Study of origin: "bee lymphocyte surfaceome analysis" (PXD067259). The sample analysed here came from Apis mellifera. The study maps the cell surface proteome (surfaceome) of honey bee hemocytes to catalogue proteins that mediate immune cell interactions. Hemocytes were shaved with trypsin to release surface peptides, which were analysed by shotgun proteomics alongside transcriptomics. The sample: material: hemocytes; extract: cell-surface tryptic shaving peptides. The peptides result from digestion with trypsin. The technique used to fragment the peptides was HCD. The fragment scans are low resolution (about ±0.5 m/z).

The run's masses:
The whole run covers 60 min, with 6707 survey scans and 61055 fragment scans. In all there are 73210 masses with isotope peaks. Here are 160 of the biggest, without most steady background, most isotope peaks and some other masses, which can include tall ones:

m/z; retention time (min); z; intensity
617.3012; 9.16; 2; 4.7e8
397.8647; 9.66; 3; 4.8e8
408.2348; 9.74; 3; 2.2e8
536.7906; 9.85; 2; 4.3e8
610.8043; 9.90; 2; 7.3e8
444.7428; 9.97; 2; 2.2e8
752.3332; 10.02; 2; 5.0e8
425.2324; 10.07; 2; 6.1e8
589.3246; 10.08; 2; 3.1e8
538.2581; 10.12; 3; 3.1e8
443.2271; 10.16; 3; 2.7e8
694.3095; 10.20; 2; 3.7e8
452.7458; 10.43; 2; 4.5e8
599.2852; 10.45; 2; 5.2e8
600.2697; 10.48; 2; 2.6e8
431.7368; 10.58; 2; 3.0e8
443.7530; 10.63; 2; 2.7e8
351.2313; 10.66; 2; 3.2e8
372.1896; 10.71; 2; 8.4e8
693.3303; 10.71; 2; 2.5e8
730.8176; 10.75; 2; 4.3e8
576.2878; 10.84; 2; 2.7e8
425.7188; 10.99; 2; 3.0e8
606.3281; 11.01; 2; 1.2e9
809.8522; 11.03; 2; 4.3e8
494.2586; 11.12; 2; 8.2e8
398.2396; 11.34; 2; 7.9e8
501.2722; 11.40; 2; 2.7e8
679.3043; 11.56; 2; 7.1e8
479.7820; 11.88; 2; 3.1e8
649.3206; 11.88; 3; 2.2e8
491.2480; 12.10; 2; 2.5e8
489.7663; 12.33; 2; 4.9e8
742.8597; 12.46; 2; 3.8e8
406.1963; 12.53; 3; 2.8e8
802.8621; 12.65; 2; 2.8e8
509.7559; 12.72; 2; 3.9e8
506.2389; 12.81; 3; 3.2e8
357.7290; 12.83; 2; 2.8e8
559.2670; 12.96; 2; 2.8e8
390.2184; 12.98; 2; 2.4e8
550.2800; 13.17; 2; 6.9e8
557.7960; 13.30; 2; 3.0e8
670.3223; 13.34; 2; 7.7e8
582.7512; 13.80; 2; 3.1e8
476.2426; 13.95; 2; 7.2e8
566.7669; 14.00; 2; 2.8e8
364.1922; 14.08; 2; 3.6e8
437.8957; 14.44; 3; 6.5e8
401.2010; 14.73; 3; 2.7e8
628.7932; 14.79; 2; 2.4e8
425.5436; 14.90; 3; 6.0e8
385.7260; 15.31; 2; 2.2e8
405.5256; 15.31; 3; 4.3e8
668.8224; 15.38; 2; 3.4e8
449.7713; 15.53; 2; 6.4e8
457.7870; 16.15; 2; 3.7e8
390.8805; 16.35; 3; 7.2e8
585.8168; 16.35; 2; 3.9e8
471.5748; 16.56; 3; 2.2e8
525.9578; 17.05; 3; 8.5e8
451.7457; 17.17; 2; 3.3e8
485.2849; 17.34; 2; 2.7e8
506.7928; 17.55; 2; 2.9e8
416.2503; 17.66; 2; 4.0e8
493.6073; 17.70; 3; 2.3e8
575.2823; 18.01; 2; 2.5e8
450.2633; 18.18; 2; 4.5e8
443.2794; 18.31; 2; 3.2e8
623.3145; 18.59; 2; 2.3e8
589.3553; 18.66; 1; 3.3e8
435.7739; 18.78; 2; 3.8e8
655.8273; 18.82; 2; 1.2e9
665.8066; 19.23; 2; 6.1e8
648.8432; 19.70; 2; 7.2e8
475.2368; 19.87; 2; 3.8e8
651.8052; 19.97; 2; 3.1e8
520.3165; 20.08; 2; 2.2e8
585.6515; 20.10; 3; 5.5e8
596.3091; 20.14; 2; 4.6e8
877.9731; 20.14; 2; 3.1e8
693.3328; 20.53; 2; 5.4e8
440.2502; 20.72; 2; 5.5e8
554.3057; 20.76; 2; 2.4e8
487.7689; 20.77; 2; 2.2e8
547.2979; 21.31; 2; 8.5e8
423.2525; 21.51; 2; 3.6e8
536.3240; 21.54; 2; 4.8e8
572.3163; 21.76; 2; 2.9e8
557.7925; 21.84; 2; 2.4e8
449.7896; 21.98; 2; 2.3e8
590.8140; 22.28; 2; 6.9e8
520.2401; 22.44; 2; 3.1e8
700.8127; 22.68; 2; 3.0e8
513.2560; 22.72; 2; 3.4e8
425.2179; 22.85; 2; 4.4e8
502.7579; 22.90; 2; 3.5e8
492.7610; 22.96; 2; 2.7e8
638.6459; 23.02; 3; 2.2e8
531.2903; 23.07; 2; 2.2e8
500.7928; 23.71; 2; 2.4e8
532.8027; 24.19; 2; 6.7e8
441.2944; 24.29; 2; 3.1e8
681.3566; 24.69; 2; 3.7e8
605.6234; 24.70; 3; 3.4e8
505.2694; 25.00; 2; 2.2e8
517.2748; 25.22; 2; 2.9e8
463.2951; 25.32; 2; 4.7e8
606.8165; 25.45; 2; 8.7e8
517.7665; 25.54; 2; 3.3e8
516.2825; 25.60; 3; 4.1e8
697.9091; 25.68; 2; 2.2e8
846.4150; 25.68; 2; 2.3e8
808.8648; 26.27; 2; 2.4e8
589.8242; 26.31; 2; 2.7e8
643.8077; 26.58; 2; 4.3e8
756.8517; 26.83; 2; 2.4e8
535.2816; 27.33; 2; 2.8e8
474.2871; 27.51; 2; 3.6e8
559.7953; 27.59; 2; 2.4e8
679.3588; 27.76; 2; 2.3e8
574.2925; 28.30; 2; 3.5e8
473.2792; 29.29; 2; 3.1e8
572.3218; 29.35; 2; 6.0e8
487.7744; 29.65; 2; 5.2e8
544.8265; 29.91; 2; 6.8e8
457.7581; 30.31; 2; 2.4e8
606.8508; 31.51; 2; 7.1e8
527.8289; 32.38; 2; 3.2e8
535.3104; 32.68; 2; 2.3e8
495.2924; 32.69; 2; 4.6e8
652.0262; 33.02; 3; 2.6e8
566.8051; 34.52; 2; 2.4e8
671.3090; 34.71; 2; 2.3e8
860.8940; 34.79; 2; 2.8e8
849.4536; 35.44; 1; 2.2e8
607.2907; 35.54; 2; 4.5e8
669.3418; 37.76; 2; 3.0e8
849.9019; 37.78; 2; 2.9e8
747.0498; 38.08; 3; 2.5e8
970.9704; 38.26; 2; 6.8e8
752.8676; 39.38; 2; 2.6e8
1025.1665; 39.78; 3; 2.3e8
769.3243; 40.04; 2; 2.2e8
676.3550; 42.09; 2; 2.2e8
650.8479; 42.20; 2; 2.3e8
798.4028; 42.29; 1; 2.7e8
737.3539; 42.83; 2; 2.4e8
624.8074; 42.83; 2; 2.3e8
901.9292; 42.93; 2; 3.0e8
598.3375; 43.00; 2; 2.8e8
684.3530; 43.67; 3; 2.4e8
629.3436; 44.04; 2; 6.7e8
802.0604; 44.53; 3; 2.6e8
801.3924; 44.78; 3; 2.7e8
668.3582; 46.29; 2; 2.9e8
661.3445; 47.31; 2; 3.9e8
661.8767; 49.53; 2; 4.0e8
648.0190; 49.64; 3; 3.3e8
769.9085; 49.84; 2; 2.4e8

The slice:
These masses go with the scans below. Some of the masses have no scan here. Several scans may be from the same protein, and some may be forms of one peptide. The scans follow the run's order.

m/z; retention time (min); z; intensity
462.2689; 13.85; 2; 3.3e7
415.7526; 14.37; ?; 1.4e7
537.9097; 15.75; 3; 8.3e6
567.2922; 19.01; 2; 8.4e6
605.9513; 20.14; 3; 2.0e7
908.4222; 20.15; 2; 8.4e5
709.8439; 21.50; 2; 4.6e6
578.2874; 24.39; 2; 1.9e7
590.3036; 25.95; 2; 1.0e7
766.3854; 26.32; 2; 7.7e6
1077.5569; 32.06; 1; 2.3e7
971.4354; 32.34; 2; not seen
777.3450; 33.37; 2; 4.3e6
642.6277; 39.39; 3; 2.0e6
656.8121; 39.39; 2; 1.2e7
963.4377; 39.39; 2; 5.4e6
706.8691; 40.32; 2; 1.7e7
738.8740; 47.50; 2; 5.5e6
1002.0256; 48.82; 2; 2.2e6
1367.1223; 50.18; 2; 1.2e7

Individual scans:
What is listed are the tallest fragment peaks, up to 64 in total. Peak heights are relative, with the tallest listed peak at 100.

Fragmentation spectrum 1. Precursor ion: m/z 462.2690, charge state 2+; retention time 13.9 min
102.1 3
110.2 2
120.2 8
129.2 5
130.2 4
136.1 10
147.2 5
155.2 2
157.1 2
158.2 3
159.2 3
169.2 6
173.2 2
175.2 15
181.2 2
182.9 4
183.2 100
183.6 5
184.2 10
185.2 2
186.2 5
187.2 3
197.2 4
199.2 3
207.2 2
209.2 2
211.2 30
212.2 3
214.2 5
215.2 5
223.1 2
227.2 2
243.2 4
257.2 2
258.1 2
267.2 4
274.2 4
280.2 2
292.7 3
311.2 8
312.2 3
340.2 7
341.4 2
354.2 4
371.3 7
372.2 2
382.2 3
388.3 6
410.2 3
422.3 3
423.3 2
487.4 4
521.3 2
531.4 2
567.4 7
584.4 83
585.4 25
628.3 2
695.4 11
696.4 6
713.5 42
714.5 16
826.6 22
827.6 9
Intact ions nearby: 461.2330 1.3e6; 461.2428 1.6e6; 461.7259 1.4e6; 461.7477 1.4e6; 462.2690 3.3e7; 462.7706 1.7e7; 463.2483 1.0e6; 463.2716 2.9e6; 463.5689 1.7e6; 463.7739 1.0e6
Sequences that fit:
1. PIEPVNVR | almost certain
Source protein: Heterogeneous nuclear ribonucleoprotein H (727106, A0A7M7H0R9)
Annotated peaks: y1-NH3 at 158.2 | y1 at 175.2 | a2 at 183.2 | b2 at 211.2 | y2-NH3 at 257.2 | y2 at 274.2 | b3 at 340.2 | y3-NH3 at 371.3 | y3-NH3 M+1 at 372.2 | y3 at 388.3 | y4 at 487.4 | y5-NH3 at 567.4 | y5 at 584.4 | y5 M+1 at 585.4 | y6-H2O at 695.4 | y6 at 713.5 | y6 M+1 at 714.5 | y7 at 826.6 | y7 M+1 at 827.6

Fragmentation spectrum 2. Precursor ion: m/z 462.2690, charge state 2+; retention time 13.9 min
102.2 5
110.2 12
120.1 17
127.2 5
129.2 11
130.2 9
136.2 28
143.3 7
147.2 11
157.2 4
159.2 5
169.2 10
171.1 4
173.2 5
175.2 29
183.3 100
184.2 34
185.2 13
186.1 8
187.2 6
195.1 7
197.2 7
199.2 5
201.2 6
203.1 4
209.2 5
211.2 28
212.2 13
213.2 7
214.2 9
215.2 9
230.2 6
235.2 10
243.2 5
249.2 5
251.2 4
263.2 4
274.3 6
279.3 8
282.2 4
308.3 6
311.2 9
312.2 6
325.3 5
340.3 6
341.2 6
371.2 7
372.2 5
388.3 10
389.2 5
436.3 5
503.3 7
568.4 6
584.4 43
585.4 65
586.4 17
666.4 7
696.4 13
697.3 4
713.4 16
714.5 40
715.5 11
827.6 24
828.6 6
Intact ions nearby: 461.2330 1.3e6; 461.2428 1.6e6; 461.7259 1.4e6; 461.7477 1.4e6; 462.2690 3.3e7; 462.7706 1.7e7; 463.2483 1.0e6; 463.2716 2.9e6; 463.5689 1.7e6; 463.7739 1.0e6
The same precursor as scan 1 and at about the same time. The peaks in common include that scan's b2, b3, y1, y2, y3, y5 and y6.
Sequences that fit:
1. PIEPVNVR | almost certain
Source protein: Heterogeneous nuclear ribonucleoprotein H (727106, A0A7M7H0R9)
Annotated peaks: y1-H2O at 157.2 | y1 at 175.2 | a2 at 183.3 | b2 at 211.2 | y2 at 274.3 | b3 at 340.3 | y3-NH3 at 371.2 | y3 at 388.3 | y5 at 584.4 | y6-NH3 at 696.4 | y6-NH3 M+1 at 697.3 | y6 at 713.4

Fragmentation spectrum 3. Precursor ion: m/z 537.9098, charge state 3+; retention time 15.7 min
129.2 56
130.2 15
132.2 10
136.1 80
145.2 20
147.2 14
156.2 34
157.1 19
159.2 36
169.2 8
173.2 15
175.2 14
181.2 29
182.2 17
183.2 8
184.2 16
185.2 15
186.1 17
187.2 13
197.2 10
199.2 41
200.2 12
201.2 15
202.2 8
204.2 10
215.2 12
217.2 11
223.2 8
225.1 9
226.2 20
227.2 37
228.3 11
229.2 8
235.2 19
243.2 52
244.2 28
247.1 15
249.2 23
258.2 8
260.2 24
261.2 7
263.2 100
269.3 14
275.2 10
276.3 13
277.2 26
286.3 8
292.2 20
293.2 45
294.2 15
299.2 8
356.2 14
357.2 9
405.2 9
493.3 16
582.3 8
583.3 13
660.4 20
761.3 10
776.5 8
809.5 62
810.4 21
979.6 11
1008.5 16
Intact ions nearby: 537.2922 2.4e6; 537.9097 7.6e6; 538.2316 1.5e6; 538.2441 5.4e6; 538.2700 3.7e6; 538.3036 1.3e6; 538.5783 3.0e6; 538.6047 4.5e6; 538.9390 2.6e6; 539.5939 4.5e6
Sequences that fit:
1. GSGDTWGSNSGIHSIH | highly likely
Source protein: Heterogeneous nuclear ribonucleoprotein H (727106, A0A7M7H0R9)
Annotated peaks: b2 at 145.2 | y1 at 156.2 | imm W at 159.2 | b3-H2O at 184.2 | y2 at 269.3 | b4-H2O at 299.2 | y3 at 356.2 | y4 at 493.3 | y10 at 1008.5

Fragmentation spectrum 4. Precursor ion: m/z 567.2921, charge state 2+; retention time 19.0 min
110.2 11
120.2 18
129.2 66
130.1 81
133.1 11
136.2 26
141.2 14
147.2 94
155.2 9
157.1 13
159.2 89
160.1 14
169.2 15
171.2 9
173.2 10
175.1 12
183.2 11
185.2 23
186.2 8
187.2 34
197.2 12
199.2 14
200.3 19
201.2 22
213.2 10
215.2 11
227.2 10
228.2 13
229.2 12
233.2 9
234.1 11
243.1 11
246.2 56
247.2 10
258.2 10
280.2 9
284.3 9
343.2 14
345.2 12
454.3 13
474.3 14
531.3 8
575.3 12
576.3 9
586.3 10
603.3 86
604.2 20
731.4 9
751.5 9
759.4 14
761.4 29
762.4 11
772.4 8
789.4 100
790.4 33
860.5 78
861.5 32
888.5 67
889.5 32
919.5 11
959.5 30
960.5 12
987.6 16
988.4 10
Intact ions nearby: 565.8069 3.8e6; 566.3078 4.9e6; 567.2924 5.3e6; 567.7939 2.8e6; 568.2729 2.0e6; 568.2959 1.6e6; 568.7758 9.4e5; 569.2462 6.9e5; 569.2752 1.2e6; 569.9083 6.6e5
Sequences that fit:
1. RGEMEWVVK | almost certain
Source protein: Heterogeneous nuclear ribonucleoprotein H (727106, A0A7M7H0R9)
Annotated peaks: a1 at 129.2 | y1-NH3 at 130.1 | y1 at 147.2 | imm W at 159.2 | b2-NH3 at 197.2 | y2-H2O at 228.2 | y2 at 246.2 | b3 at 343.2 | y3 at 345.2 | b4 at 474.3 | y4 at 531.3 | a5 at 575.3 | b5-NH3 at 586.3 | b5 at 603.3 | b5 M+1 at 604.2 | a6 at 761.4 | b6-NH3 at 772.4 | b6 at 789.4 | b6 M+1 at 790.4 | b7 at 888.5 | b7 M+1 at 889.5 | b8 at 987.6 | b8 M+1 at 988.4

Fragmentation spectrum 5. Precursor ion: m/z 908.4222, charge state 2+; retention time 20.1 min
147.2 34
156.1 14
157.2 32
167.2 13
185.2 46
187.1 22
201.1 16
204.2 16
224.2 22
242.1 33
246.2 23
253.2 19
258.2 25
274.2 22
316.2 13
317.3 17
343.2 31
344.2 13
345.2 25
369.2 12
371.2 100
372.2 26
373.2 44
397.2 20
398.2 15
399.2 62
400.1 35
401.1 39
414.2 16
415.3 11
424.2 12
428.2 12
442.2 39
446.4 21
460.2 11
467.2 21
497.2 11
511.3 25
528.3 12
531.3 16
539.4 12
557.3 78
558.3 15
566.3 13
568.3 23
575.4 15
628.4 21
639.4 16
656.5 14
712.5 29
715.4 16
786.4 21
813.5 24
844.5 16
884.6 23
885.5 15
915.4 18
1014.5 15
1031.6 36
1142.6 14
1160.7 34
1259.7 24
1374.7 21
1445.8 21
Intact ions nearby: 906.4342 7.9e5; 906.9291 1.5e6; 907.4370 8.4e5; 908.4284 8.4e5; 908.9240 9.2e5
Sequences that fit:
1. PSGEADVEFATHEEAVK | almost certain
Source protein: Heterogeneous nuclear ribonucleoprotein H (727106, A0A7M7H0R9)
Annotated peaks: y1 at 147.2 | a2 at 157.2 | b2-H2O at 167.2 | b2 at 185.2 | b3-H2O at 224.2 | b3 at 242.1 | y2 at 246.2 | y3 at 317.3 | a4 at 343.2 | b4 at 371.2 | b4 M+1 at 372.2 | a5 at 414.2 | b5-H2O at 424.2 | y4-H2O at 428.2 | b5 at 442.2 | y4 at 446.4 | b6 at 557.3 | b6 M+1 at 558.3 | y5 at 575.4 | a7 at 628.4 | b7 at 656.5 | y6 at 712.5 | y7 at 813.5 | y8 at 884.6 | y8 M+1 at 885.5 | y9-NH3 at 1014.5 | y9 at 1031.6 | y10-H2O at 1142.6 | y10 at 1160.7 | y11 at 1259.7 | y12 at 1374.7 | y13 at 1445.8

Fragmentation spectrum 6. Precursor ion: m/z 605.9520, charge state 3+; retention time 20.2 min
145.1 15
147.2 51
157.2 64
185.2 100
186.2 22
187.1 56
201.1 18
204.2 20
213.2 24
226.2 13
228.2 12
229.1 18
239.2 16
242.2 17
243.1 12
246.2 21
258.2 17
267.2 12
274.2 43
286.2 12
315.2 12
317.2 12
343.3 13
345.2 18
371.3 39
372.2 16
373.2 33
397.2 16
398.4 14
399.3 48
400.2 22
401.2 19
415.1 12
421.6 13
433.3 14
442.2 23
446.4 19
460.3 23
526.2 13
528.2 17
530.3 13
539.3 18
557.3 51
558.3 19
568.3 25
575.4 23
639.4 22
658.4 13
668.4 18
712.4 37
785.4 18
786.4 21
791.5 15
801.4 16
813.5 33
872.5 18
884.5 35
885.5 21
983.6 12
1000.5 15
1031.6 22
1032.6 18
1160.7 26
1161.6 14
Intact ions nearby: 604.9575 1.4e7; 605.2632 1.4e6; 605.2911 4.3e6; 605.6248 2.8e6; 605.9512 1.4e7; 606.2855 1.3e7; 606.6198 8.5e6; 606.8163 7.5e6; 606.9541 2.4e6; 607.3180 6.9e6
Same neutral mass as scan 5, at another charge and at about the same time. Recurring here: that scan's y3, y4, y5, y6, y7, y8, y9 and y10.
Sequences that fit:
1. PSGEADVEFATHEEAVK | almost certain
Source protein: Heterogeneous nuclear ribonucleoprotein H (727106, A0A7M7H0R9)
Annotated peaks: y1 at 147.2 | a2 at 157.2 | b2 at 185.2 | y2-H2O at 228.2 | b3 at 242.2 | y2 at 246.2 | y3 at 317.2 | a4 at 343.3 | b4 at 371.3 | b5 at 442.2 | y4 at 446.4 | b6-H2O at 539.3 | b6 at 557.3 | b6 M+1 at 558.3 | y5 at 575.4 | y6 at 712.4 | b8 at 785.4 | y7 at 813.5 | y8 at 884.5 | y8 M+1 at 885.5 | y9 at 1031.6 | y9 M+1 at 1032.6 | y10 at 1160.7 | y10 M+1 at 1161.6

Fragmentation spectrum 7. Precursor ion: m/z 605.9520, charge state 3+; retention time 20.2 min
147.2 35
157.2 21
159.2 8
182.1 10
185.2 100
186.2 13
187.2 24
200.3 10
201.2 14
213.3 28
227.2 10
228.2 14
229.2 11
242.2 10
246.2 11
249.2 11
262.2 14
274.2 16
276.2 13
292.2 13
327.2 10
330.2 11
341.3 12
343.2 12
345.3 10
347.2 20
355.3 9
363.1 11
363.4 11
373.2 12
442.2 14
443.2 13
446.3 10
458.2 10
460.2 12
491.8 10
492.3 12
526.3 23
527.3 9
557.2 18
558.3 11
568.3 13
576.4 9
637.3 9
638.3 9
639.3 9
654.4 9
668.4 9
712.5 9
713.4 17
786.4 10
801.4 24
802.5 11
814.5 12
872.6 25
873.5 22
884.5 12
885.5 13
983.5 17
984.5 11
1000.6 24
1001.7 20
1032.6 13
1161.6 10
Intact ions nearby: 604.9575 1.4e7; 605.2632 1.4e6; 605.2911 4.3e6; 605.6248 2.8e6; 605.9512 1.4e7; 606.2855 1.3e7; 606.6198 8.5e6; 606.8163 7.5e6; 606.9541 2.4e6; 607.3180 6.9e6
The same precursor as scan 6 and at about the same time. Recurring here: scan 6's b3, b5, b6, y1, y2, y4, y6 and y8.
Sequences that fit:
1. PSGEADVEFATHEEAVK | almost certain
Source protein: Heterogeneous nuclear ribonucleoprotein H (727106, A0A7M7H0R9)
Annotated peaks: y1 at 147.2 | a2 at 157.2 | y3++ at 159.2 | b2 at 185.2 | y2-H2O at 228.2 | b3 at 242.2 | y2 at 246.2 | b5 at 442.2 | y4 at 446.3 | b6 at 557.2 | y6 at 712.5 | y8 at 884.5

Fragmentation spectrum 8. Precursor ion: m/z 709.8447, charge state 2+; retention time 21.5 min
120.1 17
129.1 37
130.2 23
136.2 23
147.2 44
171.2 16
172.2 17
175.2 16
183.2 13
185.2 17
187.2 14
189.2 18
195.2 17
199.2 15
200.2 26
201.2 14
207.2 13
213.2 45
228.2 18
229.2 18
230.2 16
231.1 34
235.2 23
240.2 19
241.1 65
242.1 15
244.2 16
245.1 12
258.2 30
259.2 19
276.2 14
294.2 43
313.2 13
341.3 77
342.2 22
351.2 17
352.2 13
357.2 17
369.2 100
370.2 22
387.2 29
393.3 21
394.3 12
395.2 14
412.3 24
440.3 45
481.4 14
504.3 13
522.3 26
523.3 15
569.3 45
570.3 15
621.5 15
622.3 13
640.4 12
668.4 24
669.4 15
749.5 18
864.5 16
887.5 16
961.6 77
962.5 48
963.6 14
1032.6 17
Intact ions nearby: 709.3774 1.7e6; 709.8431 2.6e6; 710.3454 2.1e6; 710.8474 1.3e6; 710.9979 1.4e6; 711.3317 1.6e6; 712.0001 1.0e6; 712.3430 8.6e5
Sequences that fit:
1. EEQAPDQVEVFK | almost certain
Source protein: Translationally-controlled tumor protein homolog (411832, A0A7M7TF95)
Annotated peaks: imm F at 120.1 | y1-H2O at 129.1 | y1 at 147.2 | a2 at 231.1 | b2-H2O at 241.1 | y2-H2O at 276.2 | y2 at 294.2 | b3-H2O at 369.2 | b3 at 387.2 | y3 at 393.3 | b4-H2O at 440.3 | y8++ at 481.4 | y4-H2O at 504.3 | y4 at 522.3 | y5 at 621.5 | y6 at 749.5 | y7 at 864.5 | y8 at 961.6 | y8 M+1 at 962.5 | y9 at 1032.6

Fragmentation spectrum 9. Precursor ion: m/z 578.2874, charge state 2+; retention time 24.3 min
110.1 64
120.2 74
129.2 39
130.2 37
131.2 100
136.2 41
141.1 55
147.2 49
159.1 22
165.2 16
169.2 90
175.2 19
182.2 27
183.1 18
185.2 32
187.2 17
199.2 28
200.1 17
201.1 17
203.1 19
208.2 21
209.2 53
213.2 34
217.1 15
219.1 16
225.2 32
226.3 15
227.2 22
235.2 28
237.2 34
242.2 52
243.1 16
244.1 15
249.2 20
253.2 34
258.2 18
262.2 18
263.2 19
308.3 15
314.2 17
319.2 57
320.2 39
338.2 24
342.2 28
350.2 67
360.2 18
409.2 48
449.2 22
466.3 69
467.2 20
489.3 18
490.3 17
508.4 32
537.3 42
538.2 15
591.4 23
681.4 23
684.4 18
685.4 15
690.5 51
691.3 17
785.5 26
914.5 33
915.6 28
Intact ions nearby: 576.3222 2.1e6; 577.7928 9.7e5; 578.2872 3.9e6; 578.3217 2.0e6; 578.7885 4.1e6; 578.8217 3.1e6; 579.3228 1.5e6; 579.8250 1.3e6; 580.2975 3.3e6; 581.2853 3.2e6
Sequences that fit:
1. LQETFAFGDK | almost certain
Source protein: Translationally-controlled tumor protein homolog (411832, A0A7M7TF95)
Annotated peaks: imm F at 120.2 | y1-H2O at 129.2 | y1 at 147.2 | b2-NH3 at 225.2 | b2 at 242.2 | y2 at 262.2 | y3 at 319.2 | y4-NH3 at 449.2 | y4 at 466.3 | y4 M+1 at 467.2 | y5 at 537.3 | y5 M+1 at 538.2 | a5 at 591.4 | y6 at 684.4 | b6 at 690.5 | b6 M+1 at 691.3 | y7 at 785.5 | y8 at 914.5

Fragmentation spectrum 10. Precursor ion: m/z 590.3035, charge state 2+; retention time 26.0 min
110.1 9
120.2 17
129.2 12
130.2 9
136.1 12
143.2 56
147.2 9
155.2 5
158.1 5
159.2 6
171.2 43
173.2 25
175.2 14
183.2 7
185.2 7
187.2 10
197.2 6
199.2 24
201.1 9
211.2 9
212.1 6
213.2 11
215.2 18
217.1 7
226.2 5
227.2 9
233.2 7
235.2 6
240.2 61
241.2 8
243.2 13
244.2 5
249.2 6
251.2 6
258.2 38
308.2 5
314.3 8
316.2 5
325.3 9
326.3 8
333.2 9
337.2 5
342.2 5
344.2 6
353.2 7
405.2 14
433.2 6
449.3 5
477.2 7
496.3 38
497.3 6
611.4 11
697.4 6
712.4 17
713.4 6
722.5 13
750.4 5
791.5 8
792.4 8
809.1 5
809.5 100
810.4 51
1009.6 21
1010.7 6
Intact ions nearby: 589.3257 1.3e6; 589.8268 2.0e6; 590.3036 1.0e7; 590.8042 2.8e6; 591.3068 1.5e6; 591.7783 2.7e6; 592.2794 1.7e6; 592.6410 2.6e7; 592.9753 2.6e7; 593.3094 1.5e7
Sequences that fit:
1. GISLPTDYTGR | almost certain
Source protein: Heterogeneous nuclear ribonucleoprotein H (727106, A0A7M7H0R9)
Annotated peaks: imm Y at 136.1 | a2 at 143.2 | y1-NH3 at 158.1 | b2 at 171.2 | y1 at 175.2 | y2-NH3 at 215.2 | b3-H2O at 240.2 | b3 at 258.2 | y3-NH3 at 316.2 | y3 at 333.2 | b4-H2O at 353.2 | y7++ at 405.2 | y4 at 496.3 | y4 M+1 at 497.3 | y5 at 611.4 | y6 at 712.4 | y6 M+1 at 713.4 | y7-H2O at 791.5 | y7-NH3 at 792.4 | y7 at 809.5 | y7 M+1 at 810.4 | y9 at 1009.6 | y9 M+1 at 1010.7

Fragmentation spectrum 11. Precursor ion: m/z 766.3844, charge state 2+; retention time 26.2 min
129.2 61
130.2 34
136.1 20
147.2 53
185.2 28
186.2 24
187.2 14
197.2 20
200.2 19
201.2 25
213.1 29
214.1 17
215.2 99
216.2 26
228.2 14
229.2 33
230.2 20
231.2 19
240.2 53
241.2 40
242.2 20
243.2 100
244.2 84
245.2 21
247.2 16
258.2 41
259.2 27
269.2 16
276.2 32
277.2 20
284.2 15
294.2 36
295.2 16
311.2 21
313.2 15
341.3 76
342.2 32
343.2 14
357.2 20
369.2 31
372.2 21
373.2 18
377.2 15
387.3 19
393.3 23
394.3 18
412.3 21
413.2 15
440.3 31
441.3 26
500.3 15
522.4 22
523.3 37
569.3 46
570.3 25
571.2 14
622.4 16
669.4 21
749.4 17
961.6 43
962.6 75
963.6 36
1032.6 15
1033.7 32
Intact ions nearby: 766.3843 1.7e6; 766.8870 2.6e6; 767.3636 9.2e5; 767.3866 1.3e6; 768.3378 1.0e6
Compared with scan 8, this peptide measures about 113.08 Da heavier. Recurring here: scan 8's y1, y2, y3, y4, y6, y8 and y9. Shifted by that mass: that scan's b3 to 500.3 (b4 here).
Sequences that fit:
1. LEEQAPDQVEVFK | almost certain
Source protein: Translationally-controlled tumor protein homolog (411832, A0A7M7TF95)
Annotated peaks: y1-H2O at 129.2 | y1 at 147.2 | a2 at 215.2 | b2 at 243.2 | y2-H2O at 276.2 | y2 at 294.2 | b3 at 372.2 | y3 at 393.3 | b4 at 500.3 | y4 at 522.4 | y6 at 749.4 | y8 at 961.6 | y9 at 1032.6

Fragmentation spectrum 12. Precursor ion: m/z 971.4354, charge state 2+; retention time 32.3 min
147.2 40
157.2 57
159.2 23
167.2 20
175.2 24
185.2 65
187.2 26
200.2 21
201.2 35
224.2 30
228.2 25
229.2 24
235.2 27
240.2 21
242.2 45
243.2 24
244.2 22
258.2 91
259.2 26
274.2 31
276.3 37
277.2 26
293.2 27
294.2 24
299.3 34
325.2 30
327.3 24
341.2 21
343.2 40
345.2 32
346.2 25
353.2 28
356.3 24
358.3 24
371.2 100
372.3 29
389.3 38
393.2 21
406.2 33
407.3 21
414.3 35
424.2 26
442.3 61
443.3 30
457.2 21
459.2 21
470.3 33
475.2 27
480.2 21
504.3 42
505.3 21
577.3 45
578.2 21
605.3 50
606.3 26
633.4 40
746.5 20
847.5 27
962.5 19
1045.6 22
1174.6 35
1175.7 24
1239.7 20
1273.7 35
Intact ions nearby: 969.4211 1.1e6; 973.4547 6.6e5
Sequences that fit:
1. PSGEAYVEM[Oxidation]DTLEDIEK | almost certain
Source protein: Heterogeneous nuclear ribonucleoprotein H (727106, A0A7M7H0R9)
Annotated peaks: y1 at 147.2 | a2 at 157.2 | b2-H2O at 167.2 | b2 at 185.2 | b3-H2O at 224.2 | b3 at 242.2 | y2 at 276.3 | b4-H2O at 353.2 | b4 at 371.2 | y3 at 389.3 | a5 at 414.3 | b5-H2O at 424.2 | b5 at 442.3 | y4 at 504.3 | a6 at 577.3 | b6 at 605.3 | b6 M+1 at 606.3 | y5 at 633.4 | y6 at 746.5 | y7 at 847.5

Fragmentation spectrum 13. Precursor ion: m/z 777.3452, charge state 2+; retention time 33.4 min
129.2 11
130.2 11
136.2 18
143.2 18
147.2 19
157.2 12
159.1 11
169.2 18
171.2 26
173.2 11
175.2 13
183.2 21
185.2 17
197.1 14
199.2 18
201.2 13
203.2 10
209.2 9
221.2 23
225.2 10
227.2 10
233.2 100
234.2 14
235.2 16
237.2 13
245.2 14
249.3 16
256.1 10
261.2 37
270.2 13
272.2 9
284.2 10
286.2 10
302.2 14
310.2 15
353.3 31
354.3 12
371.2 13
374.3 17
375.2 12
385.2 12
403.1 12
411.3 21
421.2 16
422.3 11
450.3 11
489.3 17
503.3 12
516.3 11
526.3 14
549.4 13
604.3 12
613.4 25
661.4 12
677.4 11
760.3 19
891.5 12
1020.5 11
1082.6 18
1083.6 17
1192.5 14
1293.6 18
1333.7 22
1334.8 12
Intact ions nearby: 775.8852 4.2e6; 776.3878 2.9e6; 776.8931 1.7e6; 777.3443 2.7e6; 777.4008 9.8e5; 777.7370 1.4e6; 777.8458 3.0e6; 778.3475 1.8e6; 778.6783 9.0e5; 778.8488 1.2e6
Sequences that fit:
1. IFTGDEMFSDTYK | almost certain
Source protein: Translationally-controlled tumor protein homolog (411832, A0A7M7TF95)
Annotated peaks: y1-H2O at 129.2 | imm Y at 136.2 | y1 at 147.2 | a2 at 233.2 | b2 at 261.2 | y2 at 310.2 | y3 at 411.3 | b5-H2O at 516.3 | y4 at 526.3 | y5 at 613.4 | y6 at 760.3 | y7 at 891.5 | y8 at 1020.5 | y10 at 1192.5 | y11 at 1293.6

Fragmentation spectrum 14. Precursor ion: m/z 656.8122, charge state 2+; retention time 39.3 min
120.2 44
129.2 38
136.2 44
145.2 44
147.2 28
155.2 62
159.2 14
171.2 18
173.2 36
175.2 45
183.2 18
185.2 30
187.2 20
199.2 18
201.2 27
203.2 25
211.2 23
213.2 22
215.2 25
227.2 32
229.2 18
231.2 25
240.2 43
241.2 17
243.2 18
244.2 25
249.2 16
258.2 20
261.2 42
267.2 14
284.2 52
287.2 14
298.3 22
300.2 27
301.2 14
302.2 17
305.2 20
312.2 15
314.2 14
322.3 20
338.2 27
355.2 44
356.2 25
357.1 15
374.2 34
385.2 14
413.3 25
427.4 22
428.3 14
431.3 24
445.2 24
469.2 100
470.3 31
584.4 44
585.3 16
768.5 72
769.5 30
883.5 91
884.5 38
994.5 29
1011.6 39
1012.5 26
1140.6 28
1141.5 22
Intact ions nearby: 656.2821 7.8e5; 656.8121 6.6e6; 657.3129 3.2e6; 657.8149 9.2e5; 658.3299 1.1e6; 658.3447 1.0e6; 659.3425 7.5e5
Sequences that fit:
1. ATEQDIADFFR | almost certain
Source protein: Heterogeneous nuclear ribonucleoprotein H (727106, A0A7M7H0R9)
Annotated peaks: imm F at 120.2 | a2 at 145.2 | b2-H2O at 155.2 | b2 at 173.2 | y1 at 175.2 | b3-H2O at 284.2 | b3 at 302.2 | y2-NH3 at 305.2 | y2 at 322.3 | b4-NH3 at 413.3 | y3 at 469.2 | y3 M+1 at 470.3 | y4 at 584.4 | y4 M+1 at 585.3 | y6 at 768.5 | y6 M+1 at 769.5 | y7 at 883.5 | y7 M+1 at 884.5 | y8-NH3 at 994.5 | y8 at 1011.6 | y8 M+1 at 1012.5 | y9 at 1140.6 | y9 M+1 at 1141.5

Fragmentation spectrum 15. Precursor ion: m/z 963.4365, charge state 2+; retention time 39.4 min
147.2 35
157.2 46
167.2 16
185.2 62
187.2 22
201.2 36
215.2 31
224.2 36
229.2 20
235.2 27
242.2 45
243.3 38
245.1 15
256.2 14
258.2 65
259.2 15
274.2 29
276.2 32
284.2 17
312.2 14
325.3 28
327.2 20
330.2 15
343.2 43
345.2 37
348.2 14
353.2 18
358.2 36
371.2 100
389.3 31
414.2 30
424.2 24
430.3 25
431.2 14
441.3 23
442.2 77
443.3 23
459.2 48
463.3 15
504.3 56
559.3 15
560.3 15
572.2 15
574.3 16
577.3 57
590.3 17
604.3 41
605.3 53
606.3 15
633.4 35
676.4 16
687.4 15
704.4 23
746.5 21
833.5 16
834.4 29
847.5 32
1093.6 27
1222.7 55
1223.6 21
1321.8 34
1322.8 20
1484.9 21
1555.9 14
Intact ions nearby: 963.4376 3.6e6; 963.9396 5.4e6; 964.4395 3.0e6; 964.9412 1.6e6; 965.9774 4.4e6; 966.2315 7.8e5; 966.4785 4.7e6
Compared with scan 12, the neutral mass is about 16.00 Da lighter. Shared peaks include that scan's b6, y1, y2, y3, y4, y5, y6 and y7.
Sequences that fit:
1. PSGEAYVEMDTLEDIEK | almost certain
Source protein: Heterogeneous nuclear ribonucleoprotein H (727106, A0A7M7H0R9)
Annotated peaks: y1 at 147.2 | a2 at 157.2 | b2-H2O at 167.2 | b2 at 185.2 | b3-H2O at 224.2 | b3 at 242.2 | y2-H2O at 258.2 | y2 at 276.2 | a4 at 343.2 | b4-H2O at 353.2 | b4 at 371.2 | y3 at 389.3 | a5 at 414.2 | b5-H2O at 424.2 | b5 at 442.2 | b5 M+1 at 443.3 | y4 at 504.3 | a6 at 577.3 | b6 at 605.3 | b6 M+1 at 606.3 | y5 at 633.4 | a7 at 676.4 | b7-NH3 at 687.4 | b7 at 704.4 | y6 at 746.5 | b8 at 833.5 | y7 at 847.5 | y9 at 1093.6 | y10 at 1222.7 | y10 M+1 at 1223.6 | y11 at 1321.8 | y11 M+1 at 1322.8 | y12 at 1484.9 | y13 at 1555.9

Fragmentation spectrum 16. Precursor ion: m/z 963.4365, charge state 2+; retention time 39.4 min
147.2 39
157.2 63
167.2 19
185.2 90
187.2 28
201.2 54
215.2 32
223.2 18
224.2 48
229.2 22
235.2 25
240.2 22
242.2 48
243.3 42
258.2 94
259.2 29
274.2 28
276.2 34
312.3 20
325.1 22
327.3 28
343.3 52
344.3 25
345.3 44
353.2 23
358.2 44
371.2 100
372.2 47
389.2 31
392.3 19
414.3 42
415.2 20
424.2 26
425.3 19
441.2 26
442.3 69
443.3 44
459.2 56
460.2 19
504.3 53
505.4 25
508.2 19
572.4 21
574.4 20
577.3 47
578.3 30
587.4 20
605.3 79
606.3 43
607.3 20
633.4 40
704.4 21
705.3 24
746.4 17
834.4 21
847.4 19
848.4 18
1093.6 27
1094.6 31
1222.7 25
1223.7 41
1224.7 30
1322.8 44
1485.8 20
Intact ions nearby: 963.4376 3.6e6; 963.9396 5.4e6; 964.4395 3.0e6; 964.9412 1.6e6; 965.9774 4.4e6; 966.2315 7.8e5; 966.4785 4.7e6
Same precursor as scan 15 and at about the same time. Recurring here: that scan's y2, y3, y4, y5, y6, y7, y9 and y10.
Sequences that fit:
1. PSGEAYVEMDTLEDIEK | almost certain
Source protein: Heterogeneous nuclear ribonucleoprotein H (727106, A0A7M7H0R9)
Annotated peaks: y1 at 147.2 | a2 at 157.2 | b2-H2O at 167.2 | b2 at 185.2 | b3-H2O at 224.2 | b3 at 242.2 | y2 at 276.2 | b4-H2O at 353.2 | b4 at 371.2 | y3 at 389.2 | a5 at 414.3 | b5-H2O at 424.2 | b5 at 442.3 | y4 at 504.3 | a6 at 577.3 | b6-H2O at 587.4 | b6 at 605.3 | y5 at 633.4 | b7 at 704.4 | y6 at 746.4 | y7 at 847.4 | y9 at 1093.6 | y10 at 1222.7

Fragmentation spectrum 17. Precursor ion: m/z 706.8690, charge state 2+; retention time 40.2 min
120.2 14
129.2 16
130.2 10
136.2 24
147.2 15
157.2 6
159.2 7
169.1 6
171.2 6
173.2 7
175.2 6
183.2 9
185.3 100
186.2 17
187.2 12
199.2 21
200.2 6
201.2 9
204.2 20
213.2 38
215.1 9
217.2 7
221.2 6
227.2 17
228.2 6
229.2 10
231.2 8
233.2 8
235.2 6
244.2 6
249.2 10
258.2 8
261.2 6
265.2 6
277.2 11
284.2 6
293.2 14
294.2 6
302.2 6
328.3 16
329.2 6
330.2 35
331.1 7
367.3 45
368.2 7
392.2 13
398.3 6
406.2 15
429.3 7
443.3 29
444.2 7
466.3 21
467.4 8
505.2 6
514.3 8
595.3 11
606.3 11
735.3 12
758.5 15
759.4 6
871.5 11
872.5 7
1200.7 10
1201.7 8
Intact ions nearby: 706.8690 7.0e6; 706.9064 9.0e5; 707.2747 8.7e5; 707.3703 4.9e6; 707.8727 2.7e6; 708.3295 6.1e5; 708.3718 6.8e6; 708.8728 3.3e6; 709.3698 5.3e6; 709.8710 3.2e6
Sequences that fit:
1. LVDDVLYEVYGK | almost certain
Source protein: Translationally-controlled tumor protein homolog (411832, A0A7M7TF95)
Annotated peaks: y1-H2O at 129.2 | imm Y at 136.2 | y1 at 147.2 | a2 at 185.3 | y2 at 204.2 | b2 at 213.2 | b3 at 328.3 | y3 at 367.3 | y3 M+1 at 368.2 | b4 at 443.3 | b4 M+1 at 444.2 | y4 at 466.3 | y4 M+1 at 467.4 | a5 at 514.3 | y5 at 595.3 | y6 at 758.5 | y6 M+1 at 759.4 | y7 at 871.5 | y7 M+1 at 872.5 | y10 at 1200.7 | y10 M+1 at 1201.7

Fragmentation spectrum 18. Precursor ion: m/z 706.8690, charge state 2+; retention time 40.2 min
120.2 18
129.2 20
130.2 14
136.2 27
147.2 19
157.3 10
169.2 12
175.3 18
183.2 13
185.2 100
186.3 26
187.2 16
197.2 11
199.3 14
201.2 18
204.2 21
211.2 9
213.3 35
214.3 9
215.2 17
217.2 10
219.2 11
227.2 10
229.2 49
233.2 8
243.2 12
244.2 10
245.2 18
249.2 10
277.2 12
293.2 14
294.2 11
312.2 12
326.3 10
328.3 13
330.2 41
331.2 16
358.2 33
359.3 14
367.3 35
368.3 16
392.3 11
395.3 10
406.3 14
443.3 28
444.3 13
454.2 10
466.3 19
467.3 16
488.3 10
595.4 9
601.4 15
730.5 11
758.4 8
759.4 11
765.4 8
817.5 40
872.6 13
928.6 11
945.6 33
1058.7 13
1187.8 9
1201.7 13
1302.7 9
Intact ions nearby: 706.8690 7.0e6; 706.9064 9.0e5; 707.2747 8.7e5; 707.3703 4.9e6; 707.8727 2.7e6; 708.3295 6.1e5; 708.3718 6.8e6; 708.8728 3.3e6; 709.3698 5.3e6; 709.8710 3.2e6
The same precursor as scan 17 and at about the same time. The peaks in common include that scan's b3, b4, y1, y2, y3, y4, y5 and y6.
Sequences that fit:
1. LVDDVLYEVYGK | almost certain
Source protein: Translationally-controlled tumor protein homolog (411832, A0A7M7TF95)
Annotated peaks: y1-H2O at 129.2 | imm Y at 136.2 | y1 at 147.2 | a2 at 185.2 | y2 at 204.2 | b2 at 213.3 | b3 at 328.3 | y3 at 367.3 | b4 at 443.3 | y4 at 466.3 | y5 at 595.4 | y6 at 758.4

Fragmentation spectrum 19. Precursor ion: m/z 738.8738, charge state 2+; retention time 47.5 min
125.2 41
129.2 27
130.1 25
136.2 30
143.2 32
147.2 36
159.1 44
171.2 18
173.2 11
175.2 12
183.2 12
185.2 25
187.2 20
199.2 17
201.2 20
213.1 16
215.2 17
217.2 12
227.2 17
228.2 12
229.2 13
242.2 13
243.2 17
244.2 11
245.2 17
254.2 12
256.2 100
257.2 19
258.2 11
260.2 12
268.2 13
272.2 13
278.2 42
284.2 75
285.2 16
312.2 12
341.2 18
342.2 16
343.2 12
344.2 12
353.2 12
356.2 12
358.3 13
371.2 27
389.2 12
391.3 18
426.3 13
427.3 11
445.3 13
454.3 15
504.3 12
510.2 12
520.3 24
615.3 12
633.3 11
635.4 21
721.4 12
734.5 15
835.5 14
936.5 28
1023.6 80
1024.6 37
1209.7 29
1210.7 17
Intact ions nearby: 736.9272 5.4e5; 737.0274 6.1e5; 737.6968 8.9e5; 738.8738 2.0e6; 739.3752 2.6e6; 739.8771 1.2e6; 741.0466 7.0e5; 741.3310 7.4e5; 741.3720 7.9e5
Sequences that fit:
1. GLPWSTTVDEIMK | almost certain
Source protein: Heterogeneous nuclear ribonucleoprotein H (727106, A0A7M7H0R9)
Annotated peaks: y1-H2O at 129.2 | a2 at 143.2 | y1 at 147.2 | imm W at 159.1 | b2 at 171.2 | y2-H2O at 260.2 | b3 at 268.2 | y2 at 278.2 | y3 at 391.3 | a4 at 426.3 | b4 at 454.3 | y4 at 520.3 | y5 at 635.4 | y6 at 734.5 | y7 at 835.5 | y8 at 936.5 | y9 at 1023.6 | y9 M+1 at 1024.6 | y10 at 1209.7 | y10 M+1 at 1210.7

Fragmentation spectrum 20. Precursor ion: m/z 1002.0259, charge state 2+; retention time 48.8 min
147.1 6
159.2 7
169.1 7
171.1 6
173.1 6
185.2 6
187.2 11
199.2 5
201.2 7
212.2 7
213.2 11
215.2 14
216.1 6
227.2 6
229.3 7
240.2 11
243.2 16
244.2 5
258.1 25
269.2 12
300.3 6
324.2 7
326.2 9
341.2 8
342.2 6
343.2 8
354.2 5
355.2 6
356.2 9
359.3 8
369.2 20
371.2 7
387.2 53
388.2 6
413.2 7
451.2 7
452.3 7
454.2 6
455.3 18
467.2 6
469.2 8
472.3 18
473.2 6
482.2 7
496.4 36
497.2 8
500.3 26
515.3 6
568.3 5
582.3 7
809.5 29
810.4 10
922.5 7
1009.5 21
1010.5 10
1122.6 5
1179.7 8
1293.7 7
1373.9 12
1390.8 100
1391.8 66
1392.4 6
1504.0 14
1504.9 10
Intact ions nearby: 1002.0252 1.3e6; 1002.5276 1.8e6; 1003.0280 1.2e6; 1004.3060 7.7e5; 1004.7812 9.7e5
Compared with scan 10, the neutral mass is about 823.44 Da heavier. Shared peaks include scan 10's y4, y7 and y9.
Sequences that fit:
1. SGLEILPNGISLPTDYTGR | almost certain
Source protein: Heterogeneous nuclear ribonucleoprotein H (727106, A0A7M7H0R9)
Annotated peaks: y2-NH3 at 215.2 | b3-H2O at 240.2 | b3 at 258.1 | a4 at 359.3 | b4-H2O at 369.2 | b4 at 387.2 | b4 M+1 at 388.2 | a5 at 472.3 | b5-H2O at 482.2 | y4 at 496.4 | y4 M+1 at 497.2 | b5 at 500.3 | y7 at 809.5 | y7 M+1 at 810.4 | y8 at 922.5 | y9 at 1009.5 | y9 M+1 at 1010.5 | y10 at 1122.6 | y11 at 1179.7 | y12 at 1293.7 | y13 at 1390.8 | y13 M+1 at 1391.8 | y14 at 1504.0 | y14 M+1 at 1504.9

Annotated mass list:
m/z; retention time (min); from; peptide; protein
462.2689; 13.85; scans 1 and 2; PIEPVNVR; Heterogeneous nuclear ribonucleoprotein H (A0A7M7H0R9)
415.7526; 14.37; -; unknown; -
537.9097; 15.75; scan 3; GSGDTWGSNSGIHSIH; Heterogeneous nuclear ribonucleoprotein H (A0A7M7H0R9)
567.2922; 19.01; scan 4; RGEMEWVVK; Heterogeneous nuclear ribonucleoprotein H (A0A7M7H0R9)
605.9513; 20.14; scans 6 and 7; PSGEADVEFATHEEAVK; Heterogeneous nuclear ribonucleoprotein H (A0A7M7H0R9)
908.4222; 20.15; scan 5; PSGEADVEFATHEEAVK; Heterogeneous nuclear ribonucleoprotein H (A0A7M7H0R9)
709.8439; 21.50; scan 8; EEQAPDQVEVFK; Translationally-controlled tumor protein homolog (A0A7M7TF95)
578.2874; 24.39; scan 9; LQETFAFGDK; Translationally-controlled tumor protein homolog (A0A7M7TF95)
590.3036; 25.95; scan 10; GISLPTDYTGR; Heterogeneous nuclear ribonucleoprotein H (A0A7M7H0R9)
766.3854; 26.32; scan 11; LEEQAPDQVEVFK; Translationally-controlled tumor protein homolog (A0A7M7TF95)
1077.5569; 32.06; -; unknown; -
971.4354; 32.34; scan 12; PSGEAYVEM[Oxidation]DTLEDIEK; Heterogeneous nuclear ribonucleoprotein H (A0A7M7H0R9)
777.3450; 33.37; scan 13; IFTGDEMFSDTYK; Translationally-controlled tumor protein homolog (A0A7M7TF95)
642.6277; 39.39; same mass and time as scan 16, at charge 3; PSGEAYVEMDTLEDIEK; Heterogeneous nuclear ribonucleoprotein H (A0A7M7H0R9)
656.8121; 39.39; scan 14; ATEQDIADFFR; Heterogeneous nuclear ribonucleoprotein H (A0A7M7H0R9)
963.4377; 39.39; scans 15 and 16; PSGEAYVEMDTLEDIEK; Heterogeneous nuclear ribonucleoprotein H (A0A7M7H0R9)
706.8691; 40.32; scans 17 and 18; LVDDVLYEVYGK; Translationally-controlled tumor protein homolog (A0A7M7TF95)
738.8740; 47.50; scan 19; GLPWSTTVDEIMK; Heterogeneous nuclear ribonucleoprotein H (A0A7M7H0R9)
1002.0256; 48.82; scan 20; SGLEILPNGISLPTDYTGR; Heterogeneous nuclear ribonucleoprotein H (A0A7M7H0R9)
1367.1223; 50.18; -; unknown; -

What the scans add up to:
- Scans 1, 2, 3, 4, 5, 6, 7, 10, 12, 14, 15, 16, 19 and 20: 9 peptides of Heterogeneous nuclear ribonucleoprotein H (727106, A0A7M7H0R9). These scans cover residues 19-31, 55-71, 92-100, 134-152, 272-287, 295-313 and 322-338 of its 403 residues.
- Scans 8, 9, 11, 13, 17 and 18: 5 peptides of Translationally-controlled tumor protein homolog (411832, A0A7M7TF95). These scans cover residues 7-19, 22-33, 74-83 and 101-113 of its 172 residues.